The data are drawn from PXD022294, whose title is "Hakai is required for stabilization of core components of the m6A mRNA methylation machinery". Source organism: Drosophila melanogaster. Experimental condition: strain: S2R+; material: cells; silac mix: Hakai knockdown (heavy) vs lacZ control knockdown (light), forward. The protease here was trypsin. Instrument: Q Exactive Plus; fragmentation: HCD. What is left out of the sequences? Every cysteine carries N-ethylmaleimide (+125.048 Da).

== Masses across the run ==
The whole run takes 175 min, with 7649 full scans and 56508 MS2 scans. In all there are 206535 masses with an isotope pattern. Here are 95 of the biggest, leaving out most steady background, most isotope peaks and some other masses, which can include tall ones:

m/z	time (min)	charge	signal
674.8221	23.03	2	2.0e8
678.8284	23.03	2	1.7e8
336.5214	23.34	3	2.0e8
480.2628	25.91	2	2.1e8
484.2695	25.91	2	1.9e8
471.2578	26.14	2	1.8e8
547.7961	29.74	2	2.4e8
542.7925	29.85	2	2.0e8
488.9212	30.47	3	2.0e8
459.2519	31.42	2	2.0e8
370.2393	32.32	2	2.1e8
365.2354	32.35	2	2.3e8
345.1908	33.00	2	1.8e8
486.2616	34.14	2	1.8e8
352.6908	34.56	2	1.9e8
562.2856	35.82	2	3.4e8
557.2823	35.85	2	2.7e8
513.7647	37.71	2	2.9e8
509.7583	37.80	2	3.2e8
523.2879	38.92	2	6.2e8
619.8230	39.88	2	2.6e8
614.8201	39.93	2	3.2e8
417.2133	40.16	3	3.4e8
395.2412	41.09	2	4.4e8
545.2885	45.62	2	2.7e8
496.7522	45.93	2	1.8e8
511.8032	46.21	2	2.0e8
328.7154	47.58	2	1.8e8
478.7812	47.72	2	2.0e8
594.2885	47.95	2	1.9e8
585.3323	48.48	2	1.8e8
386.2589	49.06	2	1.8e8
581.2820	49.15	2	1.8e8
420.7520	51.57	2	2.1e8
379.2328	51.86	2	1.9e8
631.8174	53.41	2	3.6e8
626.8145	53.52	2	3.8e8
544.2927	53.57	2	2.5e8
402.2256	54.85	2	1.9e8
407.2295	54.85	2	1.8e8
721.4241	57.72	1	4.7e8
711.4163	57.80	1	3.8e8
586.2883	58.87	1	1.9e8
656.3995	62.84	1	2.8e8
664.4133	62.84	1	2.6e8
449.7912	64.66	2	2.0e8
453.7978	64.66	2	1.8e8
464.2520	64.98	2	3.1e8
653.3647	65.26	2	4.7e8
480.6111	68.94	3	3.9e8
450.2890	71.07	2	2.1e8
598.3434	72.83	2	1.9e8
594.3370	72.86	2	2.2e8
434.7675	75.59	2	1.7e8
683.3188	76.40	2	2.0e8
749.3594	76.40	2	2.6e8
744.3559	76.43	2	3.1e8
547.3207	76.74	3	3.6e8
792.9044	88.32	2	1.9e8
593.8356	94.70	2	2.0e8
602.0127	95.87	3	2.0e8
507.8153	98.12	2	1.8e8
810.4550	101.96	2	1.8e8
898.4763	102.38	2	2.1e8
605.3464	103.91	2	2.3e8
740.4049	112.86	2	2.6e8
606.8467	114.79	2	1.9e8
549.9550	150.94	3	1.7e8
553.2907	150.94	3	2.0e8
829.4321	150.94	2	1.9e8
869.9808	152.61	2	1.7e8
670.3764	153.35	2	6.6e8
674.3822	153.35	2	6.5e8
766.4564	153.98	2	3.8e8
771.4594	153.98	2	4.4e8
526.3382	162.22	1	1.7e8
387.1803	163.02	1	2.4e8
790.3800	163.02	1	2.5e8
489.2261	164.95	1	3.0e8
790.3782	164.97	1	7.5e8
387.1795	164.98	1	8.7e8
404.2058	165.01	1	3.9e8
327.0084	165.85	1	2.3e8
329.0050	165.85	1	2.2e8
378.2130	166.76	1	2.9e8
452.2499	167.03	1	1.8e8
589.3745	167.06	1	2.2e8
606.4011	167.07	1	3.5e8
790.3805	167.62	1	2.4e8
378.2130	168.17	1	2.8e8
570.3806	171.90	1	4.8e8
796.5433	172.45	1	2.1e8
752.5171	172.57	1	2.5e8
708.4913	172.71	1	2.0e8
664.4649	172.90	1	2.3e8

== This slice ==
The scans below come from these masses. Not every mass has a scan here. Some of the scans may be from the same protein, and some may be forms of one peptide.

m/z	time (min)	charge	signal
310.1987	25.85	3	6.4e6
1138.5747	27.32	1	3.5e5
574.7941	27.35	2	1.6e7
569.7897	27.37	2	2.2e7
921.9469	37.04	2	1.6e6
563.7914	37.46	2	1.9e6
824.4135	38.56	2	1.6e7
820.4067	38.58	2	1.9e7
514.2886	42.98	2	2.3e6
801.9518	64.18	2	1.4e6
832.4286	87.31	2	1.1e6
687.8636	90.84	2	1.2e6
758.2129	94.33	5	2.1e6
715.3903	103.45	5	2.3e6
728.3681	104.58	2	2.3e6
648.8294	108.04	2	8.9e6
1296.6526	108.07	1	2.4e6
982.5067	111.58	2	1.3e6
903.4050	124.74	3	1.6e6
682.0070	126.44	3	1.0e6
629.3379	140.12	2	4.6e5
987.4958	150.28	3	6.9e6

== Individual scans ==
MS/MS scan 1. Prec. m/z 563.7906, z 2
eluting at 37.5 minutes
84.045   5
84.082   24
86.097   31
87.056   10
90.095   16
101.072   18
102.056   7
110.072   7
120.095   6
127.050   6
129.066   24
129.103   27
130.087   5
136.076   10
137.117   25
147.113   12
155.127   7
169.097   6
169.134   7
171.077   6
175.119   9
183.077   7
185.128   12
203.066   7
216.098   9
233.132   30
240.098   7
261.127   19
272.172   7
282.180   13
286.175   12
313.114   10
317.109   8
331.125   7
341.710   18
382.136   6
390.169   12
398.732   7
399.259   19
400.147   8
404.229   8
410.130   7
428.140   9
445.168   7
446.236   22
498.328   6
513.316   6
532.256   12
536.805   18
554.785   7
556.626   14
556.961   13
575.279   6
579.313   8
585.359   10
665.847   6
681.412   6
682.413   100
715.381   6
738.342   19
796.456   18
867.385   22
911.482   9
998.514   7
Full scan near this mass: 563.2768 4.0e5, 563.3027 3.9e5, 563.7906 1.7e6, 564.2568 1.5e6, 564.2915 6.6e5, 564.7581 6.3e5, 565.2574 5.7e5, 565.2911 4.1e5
What it could be:
- GASDNPSVLTR[Label:13C(6)15N(4)], 0.99
From: DDB1- and CUL4-associated factor 10 homolog (CG1523, Q9VAT2)
Ions assigned:
y1: 185.128
y2: 286.175
y3: 399.259
y4: 498.328
y5: 585.359
y6: 682.413
y6²⁺: 341.710
y7: 796.456
y7²⁺: 398.732
y8: 911.482
y9: 998.514
b2: 129.066
b3: 216.098
b4: 331.125
b5: 445.168
b4-H2O: 313.114
b5-NH3: 428.140
a2: 101.072
p-H2O²⁺: 554.785
internal-SD: 203.066
internal-SDN: 317.109
immonium L/I: 86.097
immonium N: 87.056

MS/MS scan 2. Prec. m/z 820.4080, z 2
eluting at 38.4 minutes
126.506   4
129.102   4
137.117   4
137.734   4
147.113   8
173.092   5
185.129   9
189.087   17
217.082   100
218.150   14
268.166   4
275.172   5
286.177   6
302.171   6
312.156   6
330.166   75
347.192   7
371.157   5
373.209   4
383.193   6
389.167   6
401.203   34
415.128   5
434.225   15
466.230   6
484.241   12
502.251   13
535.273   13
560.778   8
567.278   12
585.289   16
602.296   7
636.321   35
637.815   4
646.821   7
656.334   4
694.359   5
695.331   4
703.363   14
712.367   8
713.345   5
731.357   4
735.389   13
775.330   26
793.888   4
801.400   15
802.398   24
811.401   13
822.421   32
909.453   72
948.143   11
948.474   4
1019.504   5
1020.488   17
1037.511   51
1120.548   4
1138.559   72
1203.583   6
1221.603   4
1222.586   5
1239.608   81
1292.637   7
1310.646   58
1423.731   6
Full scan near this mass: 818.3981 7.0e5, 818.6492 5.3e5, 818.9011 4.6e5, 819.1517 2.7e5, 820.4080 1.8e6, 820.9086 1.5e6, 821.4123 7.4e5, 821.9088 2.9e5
What it could be:
- SEIATTQSSVTTSEAK, 0.99
From: Syndapin, isoform C (Synd, A0A0B4KH28)
Ions assigned:
y1: 147.113
y2: 218.150
y3: 347.192
y4: 434.225
y5: 535.273
y6: 636.321
y7: 735.389
y8: 822.421
y9: 909.453
y10: 1037.511
y11: 1138.559
y12: 1239.608
y13: 1310.646
y14: 1423.731
y14²⁺: 712.367
b2: 217.082
b3: 330.166
b4: 401.203
b5: 502.251
b7: 731.357
y1-H2O: 129.102
y10-H2O: 1019.504
y10-NH3: 1020.488
y11-H2O: 1120.548
y11-H2O²⁺: 560.778
y12-H2O: 1221.603
y12-NH3: 1222.586
y13-H2O: 1292.637
y13-H2O²⁺: 646.821
y14-H2O²⁺: 703.363
b3-H2O: 312.156
b4-H2O: 383.193
b5-H2O: 484.241
b6-H2O: 585.289
b7-H2O: 713.345
a2: 189.087
a3: 302.171
a4: 373.209
p-H2O²⁺: 811.401
internal-AT: 173.092
internal-IA: 185.129
internal-IAT-H2O: 268.166
internal-IAT: 286.177
internal-TSEA: 389.167

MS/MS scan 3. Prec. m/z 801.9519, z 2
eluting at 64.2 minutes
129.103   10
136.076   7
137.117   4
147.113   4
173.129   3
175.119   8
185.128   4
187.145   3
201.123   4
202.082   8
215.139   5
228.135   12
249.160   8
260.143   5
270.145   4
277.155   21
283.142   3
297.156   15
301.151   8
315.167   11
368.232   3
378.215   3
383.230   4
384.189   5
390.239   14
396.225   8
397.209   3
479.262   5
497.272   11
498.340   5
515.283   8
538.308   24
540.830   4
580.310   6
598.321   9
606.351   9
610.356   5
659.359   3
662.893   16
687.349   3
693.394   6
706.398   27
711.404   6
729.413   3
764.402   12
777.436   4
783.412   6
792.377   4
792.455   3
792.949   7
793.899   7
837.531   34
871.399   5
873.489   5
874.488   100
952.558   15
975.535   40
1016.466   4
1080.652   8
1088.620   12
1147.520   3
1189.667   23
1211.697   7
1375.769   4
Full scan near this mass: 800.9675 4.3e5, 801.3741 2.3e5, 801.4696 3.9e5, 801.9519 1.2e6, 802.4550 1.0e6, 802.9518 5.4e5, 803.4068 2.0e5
What it could be:
- INSVTLTPAPAPAQSK[Label:13C(6)15N(2)], 0.99
From: RE12101p (WASp, Q9VAT0)
Ions assigned:
y5: 538.308
y7: 706.398
y8: 777.436
y9: 874.488
y10: 975.535
y11: 1088.620
y12: 1189.667
y14: 1375.769
b2: 228.135
b3: 315.167
b5: 515.283
b7: 729.413
y1-H2O: 137.117
y10-H2O²⁺: 479.262
b3-H2O: 297.156
b4-H2O: 396.225
b4-NH3: 397.209
b5-H2O: 497.272
b6-H2O: 610.356
b7-H2O: 711.404
p-H2O²⁺: 792.949
internal-VT-CO: 173.129
internal-TL-CO: 187.145
internal-VT: 201.123
internal-NS: 202.082
internal-TL: 215.139
internal-TPA: 270.145
internal-NSV-H2O: 283.142
internal-NSV: 301.151
internal-LTPA: 383.230
internal-PAQS: 384.189

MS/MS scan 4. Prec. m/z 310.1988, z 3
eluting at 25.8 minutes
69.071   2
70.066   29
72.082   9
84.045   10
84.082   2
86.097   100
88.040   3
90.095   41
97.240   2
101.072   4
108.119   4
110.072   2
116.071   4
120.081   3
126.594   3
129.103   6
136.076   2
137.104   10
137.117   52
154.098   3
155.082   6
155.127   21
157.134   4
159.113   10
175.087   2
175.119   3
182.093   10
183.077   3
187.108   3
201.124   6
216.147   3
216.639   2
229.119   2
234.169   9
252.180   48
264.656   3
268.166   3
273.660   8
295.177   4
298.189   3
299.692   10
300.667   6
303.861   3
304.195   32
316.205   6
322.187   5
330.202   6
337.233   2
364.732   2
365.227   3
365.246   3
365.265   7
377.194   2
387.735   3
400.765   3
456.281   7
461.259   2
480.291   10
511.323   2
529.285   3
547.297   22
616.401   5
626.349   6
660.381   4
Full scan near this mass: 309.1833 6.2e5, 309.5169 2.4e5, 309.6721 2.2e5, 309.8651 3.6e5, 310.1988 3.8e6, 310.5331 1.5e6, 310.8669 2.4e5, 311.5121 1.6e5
What it could be:
- IRITNRR, 0.30
- other, 0.70
From: Piezo-type mechanosensitive ion channel component (Pzl, A0A126GUQ2), if the peptide is right
Ions assigned:
y1: 175.119
y4²⁺: 273.660
y5²⁺: 330.202
b5²⁺: 299.692
y4-NH3: 529.285
y4-H2O²⁺: 264.656
b2-H2O: 252.180
b2-H2O²⁺: 126.594
b3-H2O: 365.265
p-H2O³⁺: 304.195
immonium L/I: 86.097

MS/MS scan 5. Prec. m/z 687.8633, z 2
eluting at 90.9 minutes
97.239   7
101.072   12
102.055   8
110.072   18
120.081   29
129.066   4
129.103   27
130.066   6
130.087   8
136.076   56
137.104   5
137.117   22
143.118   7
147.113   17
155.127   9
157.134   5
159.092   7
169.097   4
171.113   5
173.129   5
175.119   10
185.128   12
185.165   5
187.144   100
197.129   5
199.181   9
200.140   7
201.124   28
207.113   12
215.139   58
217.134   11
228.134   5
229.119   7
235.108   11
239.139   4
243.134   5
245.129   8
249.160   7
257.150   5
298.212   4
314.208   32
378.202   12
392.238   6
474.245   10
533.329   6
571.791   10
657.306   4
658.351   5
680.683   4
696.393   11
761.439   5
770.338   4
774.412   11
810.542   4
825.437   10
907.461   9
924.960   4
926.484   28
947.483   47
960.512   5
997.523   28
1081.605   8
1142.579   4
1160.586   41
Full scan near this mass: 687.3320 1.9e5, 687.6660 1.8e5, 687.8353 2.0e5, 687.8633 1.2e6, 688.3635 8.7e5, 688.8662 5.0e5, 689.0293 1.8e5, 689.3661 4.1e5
What it could be:
- TLYATEYSSLVK, 0.99
From: FI02832p (Rad17-RA, B8A3U8)
Ions assigned:
y1: 147.113
y5: 533.329
y6: 696.393
y7: 825.437
y8: 926.484
y9: 997.523
y10: 1160.586
b2: 215.139
b3: 378.202
y1-H2O: 129.103
y1-NH3: 130.087
y10-H2O: 1142.579
y10-H2O²⁺: 571.791
b2-H2O: 197.129
a2: 187.144
internal-SL-CO: 173.129
internal-SL: 201.124
internal-YA-CO: 207.113
internal-YA: 235.108
immonium E: 102.055
immonium Y: 136.076

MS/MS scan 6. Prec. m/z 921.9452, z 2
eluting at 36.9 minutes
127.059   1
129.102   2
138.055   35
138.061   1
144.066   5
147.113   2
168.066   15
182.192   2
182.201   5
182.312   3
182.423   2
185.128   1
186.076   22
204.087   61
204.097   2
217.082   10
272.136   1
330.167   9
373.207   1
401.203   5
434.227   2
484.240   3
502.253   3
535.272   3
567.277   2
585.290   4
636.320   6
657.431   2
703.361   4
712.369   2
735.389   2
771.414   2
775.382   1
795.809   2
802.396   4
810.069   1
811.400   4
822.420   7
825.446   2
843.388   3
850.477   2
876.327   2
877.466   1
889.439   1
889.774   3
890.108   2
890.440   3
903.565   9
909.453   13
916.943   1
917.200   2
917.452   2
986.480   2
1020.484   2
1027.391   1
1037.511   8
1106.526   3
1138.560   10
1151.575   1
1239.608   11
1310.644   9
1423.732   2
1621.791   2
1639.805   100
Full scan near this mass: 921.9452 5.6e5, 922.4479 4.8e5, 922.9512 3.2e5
What it could be:
- SEIATTQSSVTTSEAK plus O-linked sugar of composition HexNAc1 (+203.079 Da), site not determined, 0.90
From: Syndapin, isoform C (Synd, A0A0B4KH28)
Ions assigned:
y1: 147.113
y4: 434.227
y5: 535.272
y6: 636.320
y7: 735.389
y8: 822.420
y9: 909.453
y10: 1037.511
y11: 1138.560
y12: 1239.608
y13: 1310.644
y14: 1423.732
y14²⁺: 712.369
b2: 217.082
b3: 330.167
b4: 401.203
b5: 502.253
y1-H2O: 129.102
y10-NH3: 1020.484
y14-H2O²⁺: 703.361
b5-H2O: 484.240
b6-H2O: 585.290
b10-H2O: 986.480
a4: 373.207
ox HexNAc fragment: 138.055
ox HexNAc fragment: 144.066
ox HexNAc-2H2O: 168.066
ox HexNAc-H2O: 186.076
ox HexNAc: 204.087
Y0: 1639.805
internal-IA: 185.128

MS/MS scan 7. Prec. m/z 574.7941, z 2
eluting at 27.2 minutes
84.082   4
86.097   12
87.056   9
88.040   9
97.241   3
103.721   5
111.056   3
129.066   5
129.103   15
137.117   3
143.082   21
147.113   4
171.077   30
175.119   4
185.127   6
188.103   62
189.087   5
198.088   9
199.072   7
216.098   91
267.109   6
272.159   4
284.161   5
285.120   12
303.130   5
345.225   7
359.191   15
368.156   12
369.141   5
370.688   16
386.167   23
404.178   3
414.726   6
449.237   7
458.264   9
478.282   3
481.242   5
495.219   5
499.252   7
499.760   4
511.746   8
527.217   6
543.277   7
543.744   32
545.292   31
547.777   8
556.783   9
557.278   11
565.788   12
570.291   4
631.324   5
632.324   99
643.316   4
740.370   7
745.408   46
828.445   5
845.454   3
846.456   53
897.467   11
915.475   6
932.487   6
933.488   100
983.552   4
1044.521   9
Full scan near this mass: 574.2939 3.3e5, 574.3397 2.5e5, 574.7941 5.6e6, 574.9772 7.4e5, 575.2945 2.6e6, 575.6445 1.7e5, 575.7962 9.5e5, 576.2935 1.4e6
What it could be:
- NTSTLSSVSSR[Label:13C(6)15N(4)], 0.99
From: Syndapin, isoform C (Synd, A0A0B4KH28)
Ions assigned:
y1: 185.127
y2: 272.159
y3: 359.191
y4: 458.264
y5: 545.292
y6: 632.324
y7: 745.408
y8: 846.456
y9: 933.488
b2: 216.098
b3: 303.130
b4: 404.178
y8-H2O: 828.445
y8-H2O²⁺: 414.726
y9-H2O: 915.475
b2-H2O: 198.088
b2-NH3: 199.072
b3-H2O: 285.120
b4-H2O: 386.167
b5-H2O: 499.252
a1: 87.056
a2: 188.103
p-H2O²⁺: 565.788
internal-TS-H2O: 171.077
internal-TS: 189.087
immonium L/I: 86.097

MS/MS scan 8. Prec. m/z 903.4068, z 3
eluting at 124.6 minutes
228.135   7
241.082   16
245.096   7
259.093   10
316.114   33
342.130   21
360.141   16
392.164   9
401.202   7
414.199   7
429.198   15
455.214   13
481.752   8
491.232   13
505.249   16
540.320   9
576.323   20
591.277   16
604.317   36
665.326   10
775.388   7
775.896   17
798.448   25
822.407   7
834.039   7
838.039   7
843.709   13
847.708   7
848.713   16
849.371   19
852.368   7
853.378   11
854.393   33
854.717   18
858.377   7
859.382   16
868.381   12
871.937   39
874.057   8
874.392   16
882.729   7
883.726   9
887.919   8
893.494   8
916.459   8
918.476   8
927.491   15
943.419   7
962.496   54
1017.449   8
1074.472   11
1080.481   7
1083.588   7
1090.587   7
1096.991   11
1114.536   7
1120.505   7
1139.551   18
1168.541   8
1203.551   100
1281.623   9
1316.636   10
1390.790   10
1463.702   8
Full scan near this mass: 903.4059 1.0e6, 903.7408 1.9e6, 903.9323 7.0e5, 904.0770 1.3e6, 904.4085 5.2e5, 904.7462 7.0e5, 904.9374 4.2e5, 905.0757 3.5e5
What it could be: not identified
Several fragments fit a peptide of similar m/z: VPM[Oxidation]FLPSSCLTM[Oxidation]APR, charge 2, m/z 903.94; its peaks: b4 491.232, b5 604.317, y10 1203.551, y11 1316.636, y12 1463.702

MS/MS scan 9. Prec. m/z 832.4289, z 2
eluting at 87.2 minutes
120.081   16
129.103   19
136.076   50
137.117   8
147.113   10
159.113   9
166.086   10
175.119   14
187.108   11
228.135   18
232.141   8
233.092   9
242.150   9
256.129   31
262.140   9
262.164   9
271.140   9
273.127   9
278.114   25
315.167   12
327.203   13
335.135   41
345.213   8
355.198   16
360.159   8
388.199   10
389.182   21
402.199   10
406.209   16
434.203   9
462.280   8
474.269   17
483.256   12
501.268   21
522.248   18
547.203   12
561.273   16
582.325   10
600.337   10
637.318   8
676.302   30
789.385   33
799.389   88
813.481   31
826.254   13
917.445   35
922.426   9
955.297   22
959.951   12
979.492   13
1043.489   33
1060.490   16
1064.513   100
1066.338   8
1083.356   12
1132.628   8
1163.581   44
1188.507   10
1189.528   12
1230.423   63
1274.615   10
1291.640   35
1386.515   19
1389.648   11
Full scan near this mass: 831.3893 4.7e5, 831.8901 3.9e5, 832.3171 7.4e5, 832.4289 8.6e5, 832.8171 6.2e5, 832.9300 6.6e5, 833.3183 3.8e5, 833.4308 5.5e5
What it could be:
- VSSVQVFQLDNSGAGR, 0.99
From: DDB1- and CUL4-associated factor 10 homolog (CG1523, Q9VAT2)
Ions assigned:
y1: 175.119
y2: 232.141
y6: 561.273
y7: 676.302
y8: 789.385
y9: 917.445
y10: 1064.513
y11: 1163.581
y12: 1291.640
b2: 187.108
b5: 501.268
b6: 600.337
y12-NH3: 1274.615
y12-H2O²⁺: 637.318
b3-H2O: 256.129
b4-H2O: 355.198
b5-H2O: 483.256
b6-H2O: 582.325
a2: 159.113
internal-SVQ: 315.167
internal-VQV: 327.203
internal-SSVQ: 402.199
internal-VQVF: 474.269
immonium F: 120.081

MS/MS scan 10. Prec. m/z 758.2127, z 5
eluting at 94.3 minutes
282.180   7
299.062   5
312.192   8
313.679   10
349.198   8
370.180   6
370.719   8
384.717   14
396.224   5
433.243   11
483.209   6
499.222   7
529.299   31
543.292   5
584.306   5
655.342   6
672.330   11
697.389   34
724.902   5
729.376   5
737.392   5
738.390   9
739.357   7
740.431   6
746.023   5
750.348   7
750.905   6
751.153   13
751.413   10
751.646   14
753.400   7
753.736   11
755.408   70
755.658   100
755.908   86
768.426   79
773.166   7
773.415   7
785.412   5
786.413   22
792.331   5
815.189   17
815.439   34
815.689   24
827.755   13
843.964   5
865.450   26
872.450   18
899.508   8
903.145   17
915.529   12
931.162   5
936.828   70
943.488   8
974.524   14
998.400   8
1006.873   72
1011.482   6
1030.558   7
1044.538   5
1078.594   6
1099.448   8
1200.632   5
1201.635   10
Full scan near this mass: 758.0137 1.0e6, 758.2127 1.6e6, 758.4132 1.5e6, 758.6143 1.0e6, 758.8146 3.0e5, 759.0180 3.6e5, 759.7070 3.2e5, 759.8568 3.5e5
What it could be:
- SKEALPAAPITLINQRPVAEDVHQEYPQTNSLKK as its M+1 isotope, 0.85
- other, 0.15
From: Syndapin, isoform C (Synd, A0A0B4KH28)
Ions assigned:
y8: 915.529
y9: 1078.594
y13²⁺: 786.413
y21³⁺: 827.755
y22³⁺: 865.450
y23³⁺: 903.145
y24³⁺: 936.828
y25³⁺: 974.524
y26³⁺: 1006.873
y27³⁺: 1030.558
b5: 529.299
b6²⁺: 313.679
b7: 697.389
b7²⁺: 349.198
b8: 768.426
b8²⁺: 384.717
b9²⁺: 433.243
a8: 740.431
internal-ALP: 282.180
internal-PIT: 312.192

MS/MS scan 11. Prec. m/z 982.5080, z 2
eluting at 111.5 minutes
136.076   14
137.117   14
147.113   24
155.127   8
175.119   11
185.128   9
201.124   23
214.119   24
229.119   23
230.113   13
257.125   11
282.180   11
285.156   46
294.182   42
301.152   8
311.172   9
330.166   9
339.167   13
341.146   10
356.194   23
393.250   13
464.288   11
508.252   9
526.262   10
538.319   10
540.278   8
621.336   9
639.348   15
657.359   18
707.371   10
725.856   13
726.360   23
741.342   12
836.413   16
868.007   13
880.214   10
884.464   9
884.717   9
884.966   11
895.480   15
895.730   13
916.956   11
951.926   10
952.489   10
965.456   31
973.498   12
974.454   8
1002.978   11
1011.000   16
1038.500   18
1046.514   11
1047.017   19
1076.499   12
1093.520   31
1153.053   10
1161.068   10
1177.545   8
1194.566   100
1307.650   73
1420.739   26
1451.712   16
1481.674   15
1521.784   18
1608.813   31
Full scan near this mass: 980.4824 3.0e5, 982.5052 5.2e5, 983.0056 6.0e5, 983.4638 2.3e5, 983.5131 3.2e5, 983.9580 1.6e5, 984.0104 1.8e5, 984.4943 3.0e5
What it could be:
- VNAASTLLTQEENEAVFK, 0.99
From: RE12101p (WASp, Q9VAT0)
Ions assigned:
y1: 147.113
y2: 294.182
y3: 393.250
y4: 464.288
y6: 707.371
y7: 836.413
y8: 965.456
y9: 1093.520
y10: 1194.566
y11: 1307.650
y12: 1420.739
y13: 1521.784
y14: 1608.813
b2: 214.119
b3: 285.156
b4: 356.194
b7: 657.359
y9-NH3: 1076.499
y10-NH3: 1177.545
b4-NH3: 339.167
b6-H2O: 526.262
b7-H2O: 639.348
p-H2O²⁺: 973.498
internal-TQ: 230.113
internal-NAA: 257.125

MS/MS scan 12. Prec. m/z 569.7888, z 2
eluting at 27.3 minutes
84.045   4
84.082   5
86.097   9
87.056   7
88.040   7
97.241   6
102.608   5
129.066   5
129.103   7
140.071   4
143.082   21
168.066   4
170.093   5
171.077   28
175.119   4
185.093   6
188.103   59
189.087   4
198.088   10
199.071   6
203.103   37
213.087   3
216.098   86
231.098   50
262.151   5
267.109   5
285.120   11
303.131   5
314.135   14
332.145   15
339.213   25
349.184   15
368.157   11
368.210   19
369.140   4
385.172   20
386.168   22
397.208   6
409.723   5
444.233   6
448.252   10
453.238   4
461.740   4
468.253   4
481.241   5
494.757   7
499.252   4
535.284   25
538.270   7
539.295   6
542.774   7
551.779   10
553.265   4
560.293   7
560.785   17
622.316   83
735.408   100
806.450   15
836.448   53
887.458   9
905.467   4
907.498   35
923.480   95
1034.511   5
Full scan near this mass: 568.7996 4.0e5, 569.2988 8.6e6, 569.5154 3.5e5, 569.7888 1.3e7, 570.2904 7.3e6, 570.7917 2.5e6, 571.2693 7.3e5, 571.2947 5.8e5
Compared with scan 7, the neutral mass is about 10.01 Da lighter. Recurring here: scan 7's b2 and b3. Shifted by that mass: that scan's y1 to 175.119, y2 to 262.151, y3 to 349.184, y4 to 448.252, y5 to 535.284.
What it could be:
- NTSTLSSVSSR, 0.99
From: Syndapin, isoform C (Synd, A0A0B4KH28)
Ions assigned:
y1: 175.119
y2: 262.151
y3: 349.184
y4: 448.252
y5: 535.284
y6: 622.316
y8: 836.448
y9: 923.480
b2: 216.098
b3: 303.131
y8-H2O²⁺: 409.723
y9-H2O: 905.467
y9-H2O²⁺: 453.238
b2-H2O: 198.088
b2-NH3: 199.071
b3-H2O: 285.120
b4-H2O: 386.168
b5-H2O: 499.252
a1: 87.056
a2: 188.103
p-H2O²⁺: 560.785
internal-TS-H2O: 171.077
internal-TS: 189.087
immonium L/I: 86.097

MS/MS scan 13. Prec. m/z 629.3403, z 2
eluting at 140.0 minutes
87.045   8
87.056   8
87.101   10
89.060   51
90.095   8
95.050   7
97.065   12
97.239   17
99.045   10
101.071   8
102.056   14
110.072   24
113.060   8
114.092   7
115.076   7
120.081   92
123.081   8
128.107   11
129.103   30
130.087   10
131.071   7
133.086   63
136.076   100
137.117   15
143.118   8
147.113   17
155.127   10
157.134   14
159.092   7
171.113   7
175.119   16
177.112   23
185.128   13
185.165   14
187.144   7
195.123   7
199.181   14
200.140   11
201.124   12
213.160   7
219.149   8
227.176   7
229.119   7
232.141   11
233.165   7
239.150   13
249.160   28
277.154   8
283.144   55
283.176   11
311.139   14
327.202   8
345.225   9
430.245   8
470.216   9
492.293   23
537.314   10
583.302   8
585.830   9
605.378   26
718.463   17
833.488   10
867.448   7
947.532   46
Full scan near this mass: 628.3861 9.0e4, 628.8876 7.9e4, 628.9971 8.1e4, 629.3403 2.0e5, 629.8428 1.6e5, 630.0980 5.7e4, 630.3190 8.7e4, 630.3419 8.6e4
What it could be:
- YFNDLLFLGR, 0.90
From: GH22016p (Dmel\CG10949, Q9VIM6)
Ions assigned:
y1: 175.119
y2: 232.141
y3: 345.225
y4: 492.293
y5: 605.378
y6: 718.463
y7: 833.488
y8: 947.532
b2: 311.139
a2: 283.144
immonium N: 87.056
immonium F: 120.081
immonium Y: 136.076

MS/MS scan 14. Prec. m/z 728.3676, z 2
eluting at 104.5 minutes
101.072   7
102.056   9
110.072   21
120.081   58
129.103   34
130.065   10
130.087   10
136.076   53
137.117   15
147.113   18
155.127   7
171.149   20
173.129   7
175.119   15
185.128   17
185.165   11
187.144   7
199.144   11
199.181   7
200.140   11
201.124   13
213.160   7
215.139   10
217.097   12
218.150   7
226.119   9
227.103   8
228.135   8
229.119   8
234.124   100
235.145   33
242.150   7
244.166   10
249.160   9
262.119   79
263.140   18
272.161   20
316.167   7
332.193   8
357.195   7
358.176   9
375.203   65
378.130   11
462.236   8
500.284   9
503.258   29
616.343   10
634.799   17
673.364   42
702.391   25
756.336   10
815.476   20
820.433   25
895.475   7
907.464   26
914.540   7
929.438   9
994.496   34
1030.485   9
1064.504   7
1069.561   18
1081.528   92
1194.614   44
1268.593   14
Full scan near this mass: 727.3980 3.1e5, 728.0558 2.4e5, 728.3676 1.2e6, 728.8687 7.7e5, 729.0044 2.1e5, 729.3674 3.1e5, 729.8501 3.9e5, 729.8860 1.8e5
What it could be:
- NFLSSSFGLGNNAK, 0.99
From: RE12101p (WASp, Q9VAT0)
Ions assigned:
y1: 147.113
y2: 218.150
y3: 332.193
y5: 503.258
y6: 616.343
y7: 673.364
y8: 820.433
y9: 907.464
y10: 994.496
y11: 1081.528
y12: 1194.614
b2: 262.119
b3: 375.203
b4: 462.236
y1-H2O: 129.103
y1-NH3: 130.087
y2-H2O: 200.140
y2-NH3: 201.124
y11-NH3: 1064.504
b3-H2O: 357.195
b3-NH3: 358.176
a2: 234.124
internal-GLG: 228.135
immonium F: 120.081

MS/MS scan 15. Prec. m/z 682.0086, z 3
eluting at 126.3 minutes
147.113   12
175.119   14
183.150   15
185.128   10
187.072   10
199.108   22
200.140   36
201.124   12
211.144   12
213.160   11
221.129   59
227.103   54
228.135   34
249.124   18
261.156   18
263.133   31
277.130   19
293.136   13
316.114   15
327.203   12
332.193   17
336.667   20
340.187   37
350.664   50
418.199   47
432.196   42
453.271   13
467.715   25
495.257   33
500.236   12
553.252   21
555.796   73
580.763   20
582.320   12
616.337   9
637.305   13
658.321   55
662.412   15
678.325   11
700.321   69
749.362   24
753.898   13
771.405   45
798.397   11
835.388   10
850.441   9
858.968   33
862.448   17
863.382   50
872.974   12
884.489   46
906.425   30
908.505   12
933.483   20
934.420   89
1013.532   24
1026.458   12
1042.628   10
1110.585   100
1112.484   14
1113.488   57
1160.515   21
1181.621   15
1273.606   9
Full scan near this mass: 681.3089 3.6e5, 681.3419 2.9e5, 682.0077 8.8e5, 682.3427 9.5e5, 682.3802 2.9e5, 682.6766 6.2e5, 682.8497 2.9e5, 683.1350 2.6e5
What it could be: unassigned

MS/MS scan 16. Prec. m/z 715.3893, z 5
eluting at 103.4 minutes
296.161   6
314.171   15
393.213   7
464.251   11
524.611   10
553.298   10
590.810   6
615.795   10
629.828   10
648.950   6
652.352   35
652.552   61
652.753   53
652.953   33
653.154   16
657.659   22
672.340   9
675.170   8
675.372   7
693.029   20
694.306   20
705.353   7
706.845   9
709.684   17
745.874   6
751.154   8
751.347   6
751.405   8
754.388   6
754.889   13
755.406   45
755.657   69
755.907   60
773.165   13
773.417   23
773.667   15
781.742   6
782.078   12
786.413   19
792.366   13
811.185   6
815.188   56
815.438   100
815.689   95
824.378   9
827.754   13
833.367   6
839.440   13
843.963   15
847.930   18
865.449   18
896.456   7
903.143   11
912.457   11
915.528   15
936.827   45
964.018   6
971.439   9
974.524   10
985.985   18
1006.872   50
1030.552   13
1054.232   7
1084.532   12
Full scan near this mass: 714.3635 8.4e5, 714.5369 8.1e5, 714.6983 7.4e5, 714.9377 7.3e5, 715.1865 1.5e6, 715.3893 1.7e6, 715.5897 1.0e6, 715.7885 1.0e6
What it could be:
- EALPAAPITLINQRPVAEDVHQEYPQTNSLKK as its M+2 isotope, 0.90
From: Syndapin, isoform C (Synd, A0A0B4KH28)
Ions assigned:
y8: 915.528
y13²⁺: 786.413
y13³⁺: 524.611
y21³⁺: 827.754
y22³⁺: 865.449
y23³⁺: 903.143
y24³⁺: 936.827
y25³⁺: 974.524
y26³⁺: 1006.872
y27³⁺: 1030.552
y28³⁺: 1054.232
y29⁵⁺: 652.352
b3: 314.171
b6: 553.298
b3-H2O: 296.161
b4-H2O: 393.213
b5-H2O: 464.251
y29⁵⁺ M+1: 652.552
y29⁵⁺ M+2: 652.753
y29⁵⁺ M+3: 652.953

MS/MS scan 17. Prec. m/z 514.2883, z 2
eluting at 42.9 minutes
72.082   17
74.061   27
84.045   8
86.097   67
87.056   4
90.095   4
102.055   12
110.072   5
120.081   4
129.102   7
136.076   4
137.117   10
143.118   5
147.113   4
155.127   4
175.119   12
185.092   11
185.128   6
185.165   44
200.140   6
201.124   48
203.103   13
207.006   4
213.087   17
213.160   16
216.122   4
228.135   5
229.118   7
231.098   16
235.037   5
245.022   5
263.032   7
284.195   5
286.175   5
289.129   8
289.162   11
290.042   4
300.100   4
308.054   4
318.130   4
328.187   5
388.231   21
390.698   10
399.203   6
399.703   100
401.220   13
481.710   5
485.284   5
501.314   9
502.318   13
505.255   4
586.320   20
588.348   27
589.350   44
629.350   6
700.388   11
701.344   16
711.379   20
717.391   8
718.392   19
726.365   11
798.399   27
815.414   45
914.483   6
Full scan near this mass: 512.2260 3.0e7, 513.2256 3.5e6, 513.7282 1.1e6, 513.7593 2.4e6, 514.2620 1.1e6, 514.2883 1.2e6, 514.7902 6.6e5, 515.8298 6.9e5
What it could be:
- IVDATIETR[Label:13C(6)15N(4)], 0.80
- other, 0.20
From: RE12101p (WASp, Q9VAT0), if the peptide is right
Ions assigned:
y1: 185.128
y2: 286.175
y5: 629.350
y6: 700.388
y7: 815.414
y8: 914.483
b2: 213.160
b3: 328.187
y7-H2O²⁺: 399.203
a2: 185.165
immonium V: 72.082
immonium T: 74.061
immonium E-H2O: 84.045
immonium L/I: 86.097
immonium E: 102.055

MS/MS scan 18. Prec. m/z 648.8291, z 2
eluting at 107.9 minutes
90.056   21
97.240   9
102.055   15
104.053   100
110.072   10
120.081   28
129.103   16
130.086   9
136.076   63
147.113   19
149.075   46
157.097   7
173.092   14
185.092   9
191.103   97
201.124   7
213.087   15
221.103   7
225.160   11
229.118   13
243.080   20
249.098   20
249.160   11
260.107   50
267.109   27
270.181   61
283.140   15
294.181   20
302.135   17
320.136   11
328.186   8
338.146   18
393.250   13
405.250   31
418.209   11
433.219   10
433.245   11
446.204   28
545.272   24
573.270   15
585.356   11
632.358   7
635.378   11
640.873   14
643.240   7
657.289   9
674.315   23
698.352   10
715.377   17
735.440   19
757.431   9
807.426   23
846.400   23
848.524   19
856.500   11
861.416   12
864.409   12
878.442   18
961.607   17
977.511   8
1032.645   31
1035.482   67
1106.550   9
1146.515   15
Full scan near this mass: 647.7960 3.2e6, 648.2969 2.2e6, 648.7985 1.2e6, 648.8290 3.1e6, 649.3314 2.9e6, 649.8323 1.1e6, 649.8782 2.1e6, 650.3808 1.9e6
What it could be:
- VGLYPANYVETA, 0.99
From: Syndapin, isoform C (Synd, A0A0B4KH28)
Ions assigned:
y1: 90.056
y2: 191.103
y8: 864.409
b2: 157.097
b3: 270.181
b4: 433.245
b7: 715.377
b8: 878.442
b9: 977.511
b10: 1106.550
y2-H2O: 173.092
y3-H2O: 302.135
y8-H2O: 846.400
b7-NH3: 698.352
b8-NH3: 861.416
a2: 129.103
a4: 405.250
internal-PAN: 283.140
internal-YPAN: 446.204
internal-PANYV: 545.272
internal-PANYVE: 674.315
immonium E: 102.055
immonium Y: 136.076
Further peaks fit a co-eluting peptide: MQCGDLEVFK, charge 2, m/z 647.80; its peaks: y1 147.113, b2 260.107, y2 294.181, y3 393.250, y5 635.378, y7 807.426, y8 1035.482

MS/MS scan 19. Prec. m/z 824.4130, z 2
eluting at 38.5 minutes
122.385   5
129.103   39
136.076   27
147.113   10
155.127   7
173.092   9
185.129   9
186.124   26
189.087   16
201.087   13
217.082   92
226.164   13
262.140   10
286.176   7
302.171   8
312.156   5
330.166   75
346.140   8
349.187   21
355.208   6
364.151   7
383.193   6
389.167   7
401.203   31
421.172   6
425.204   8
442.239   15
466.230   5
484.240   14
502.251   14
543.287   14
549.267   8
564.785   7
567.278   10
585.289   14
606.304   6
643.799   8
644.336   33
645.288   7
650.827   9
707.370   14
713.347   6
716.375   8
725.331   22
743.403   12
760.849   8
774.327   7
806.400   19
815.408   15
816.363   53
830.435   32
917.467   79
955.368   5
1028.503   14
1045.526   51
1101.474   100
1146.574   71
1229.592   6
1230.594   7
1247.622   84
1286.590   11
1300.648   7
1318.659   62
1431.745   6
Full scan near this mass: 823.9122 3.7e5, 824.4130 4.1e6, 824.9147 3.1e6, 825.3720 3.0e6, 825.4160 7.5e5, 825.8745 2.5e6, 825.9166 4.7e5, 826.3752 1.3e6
Against scan 2, this peptide measures about 8.01 Da heavier. The peaks in common include that scan's b2, b3, b4 and b5. Shifted by that mass: scan 2's y1 to 155.127, y2 to 226.164, y3 to 355.208, y4 to 442.239, y5 to 543.287.
What it could be:
- SEIATTQSSVTTSEAK[Label:13C(6)15N(2)], 0.99
From: Syndapin, isoform C (Synd, A0A0B4KH28)
Ions assigned:
y1: 155.127
y2: 226.164
y3: 355.208
y4: 442.239
y5: 543.287
y6: 644.336
y7: 743.403
y8: 830.435
y9: 917.467
y10: 1045.526
y11: 1146.574
y12: 1247.622
y13: 1318.659
y14: 1431.745
y14²⁺: 716.375
b2: 217.082
b3: 330.166
b4: 401.203
b5: 502.251
y10-NH3: 1028.503
y11-H2O²⁺: 564.785
y12-NH3: 1230.594
y13-H2O: 1300.648
y13-H2O²⁺: 650.827
y14-H2O²⁺: 707.370
b3-H2O: 312.156
b4-H2O: 383.193
b5-H2O: 484.240
b6-H2O: 585.289
b7-H2O: 713.347
a2: 189.087
a3: 302.171
p-H2O²⁺: 815.408
internal-AT: 173.092
internal-IA: 185.129
internal-EA: 201.087
internal-IAT: 286.176
internal-TSEA: 389.167

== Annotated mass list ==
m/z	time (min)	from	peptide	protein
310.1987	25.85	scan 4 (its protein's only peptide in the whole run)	IRITNRR (only a guess)	Pzl, if the peptide is right (rests on one peptide)
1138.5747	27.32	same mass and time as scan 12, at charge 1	NTSTLSSVSSR	Synd
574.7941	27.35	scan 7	NTSTLSSVSSR[Label:13C(6)15N(4)]	Synd
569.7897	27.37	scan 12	NTSTLSSVSSR	Synd
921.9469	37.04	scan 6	SEIATTQSSVTTSEAK plus O-linked sugar of composition HexNAc1 (+203.079 Da), site not determined	Synd
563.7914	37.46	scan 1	GASDNPSVLTR[Label:13C(6)15N(4)]	CG1523
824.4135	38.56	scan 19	SEIATTQSSVTTSEAK[Label:13C(6)15N(2)]	Synd
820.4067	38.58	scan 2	SEIATTQSSVTTSEAK	Synd
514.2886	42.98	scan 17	IVDATIETR[Label:13C(6)15N(4)] (uncertain)	WASp, if the peptide is right
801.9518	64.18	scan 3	INSVTLTPAPAPAQSK[Label:13C(6)15N(2)]	WASp
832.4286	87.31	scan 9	VSSVQVFQLDNSGAGR	CG1523
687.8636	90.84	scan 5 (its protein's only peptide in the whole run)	TLYATEYSSLVK	Rad17-RA (rests on one peptide)
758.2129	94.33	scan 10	SKEALPAAPITLINQRPVAEDVHQEYPQTNSLKK as its M+1 isotope	Synd
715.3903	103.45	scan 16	EALPAAPITLINQRPVAEDVHQEYPQTNSLKK as its M+2 isotope	Synd
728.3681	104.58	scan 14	NFLSSSFGLGNNAK	WASp
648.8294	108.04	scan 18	VGLYPANYVETA	Synd
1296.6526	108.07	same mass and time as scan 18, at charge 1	VGLYPANYVETA	Synd
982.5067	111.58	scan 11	VNAASTLLTQEENEAVFK	WASp
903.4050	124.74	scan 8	not assigned	-
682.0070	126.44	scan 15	not assigned	-
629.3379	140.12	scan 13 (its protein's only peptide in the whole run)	YFNDLLFLGR	GH22016p (Q9VIM6) (rests on one peptide)
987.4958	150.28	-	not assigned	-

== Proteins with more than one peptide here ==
- Scans 1 and 9: 2 peptides of DDB1- and CUL4-associated factor 10 homolog (CG1523, Q9VAT2). These scans cover residues 355-381 of its 621 residues.
- Scans 2, 6, 7, 10, 12, 16, 18 and 19: 5 peptides of Syndapin, isoform C (Synd, A0A0B4KH28). These scans cover residues 315-359, 364-379 and 484-495 of its 495 residues.
- Scans 3, 11 and 14: 3 peptides of RE12101p (WASp, Q9VAT0). These scans cover residues 15-32 and 194-223 of its 527 residues. Scan 17 may belong here too.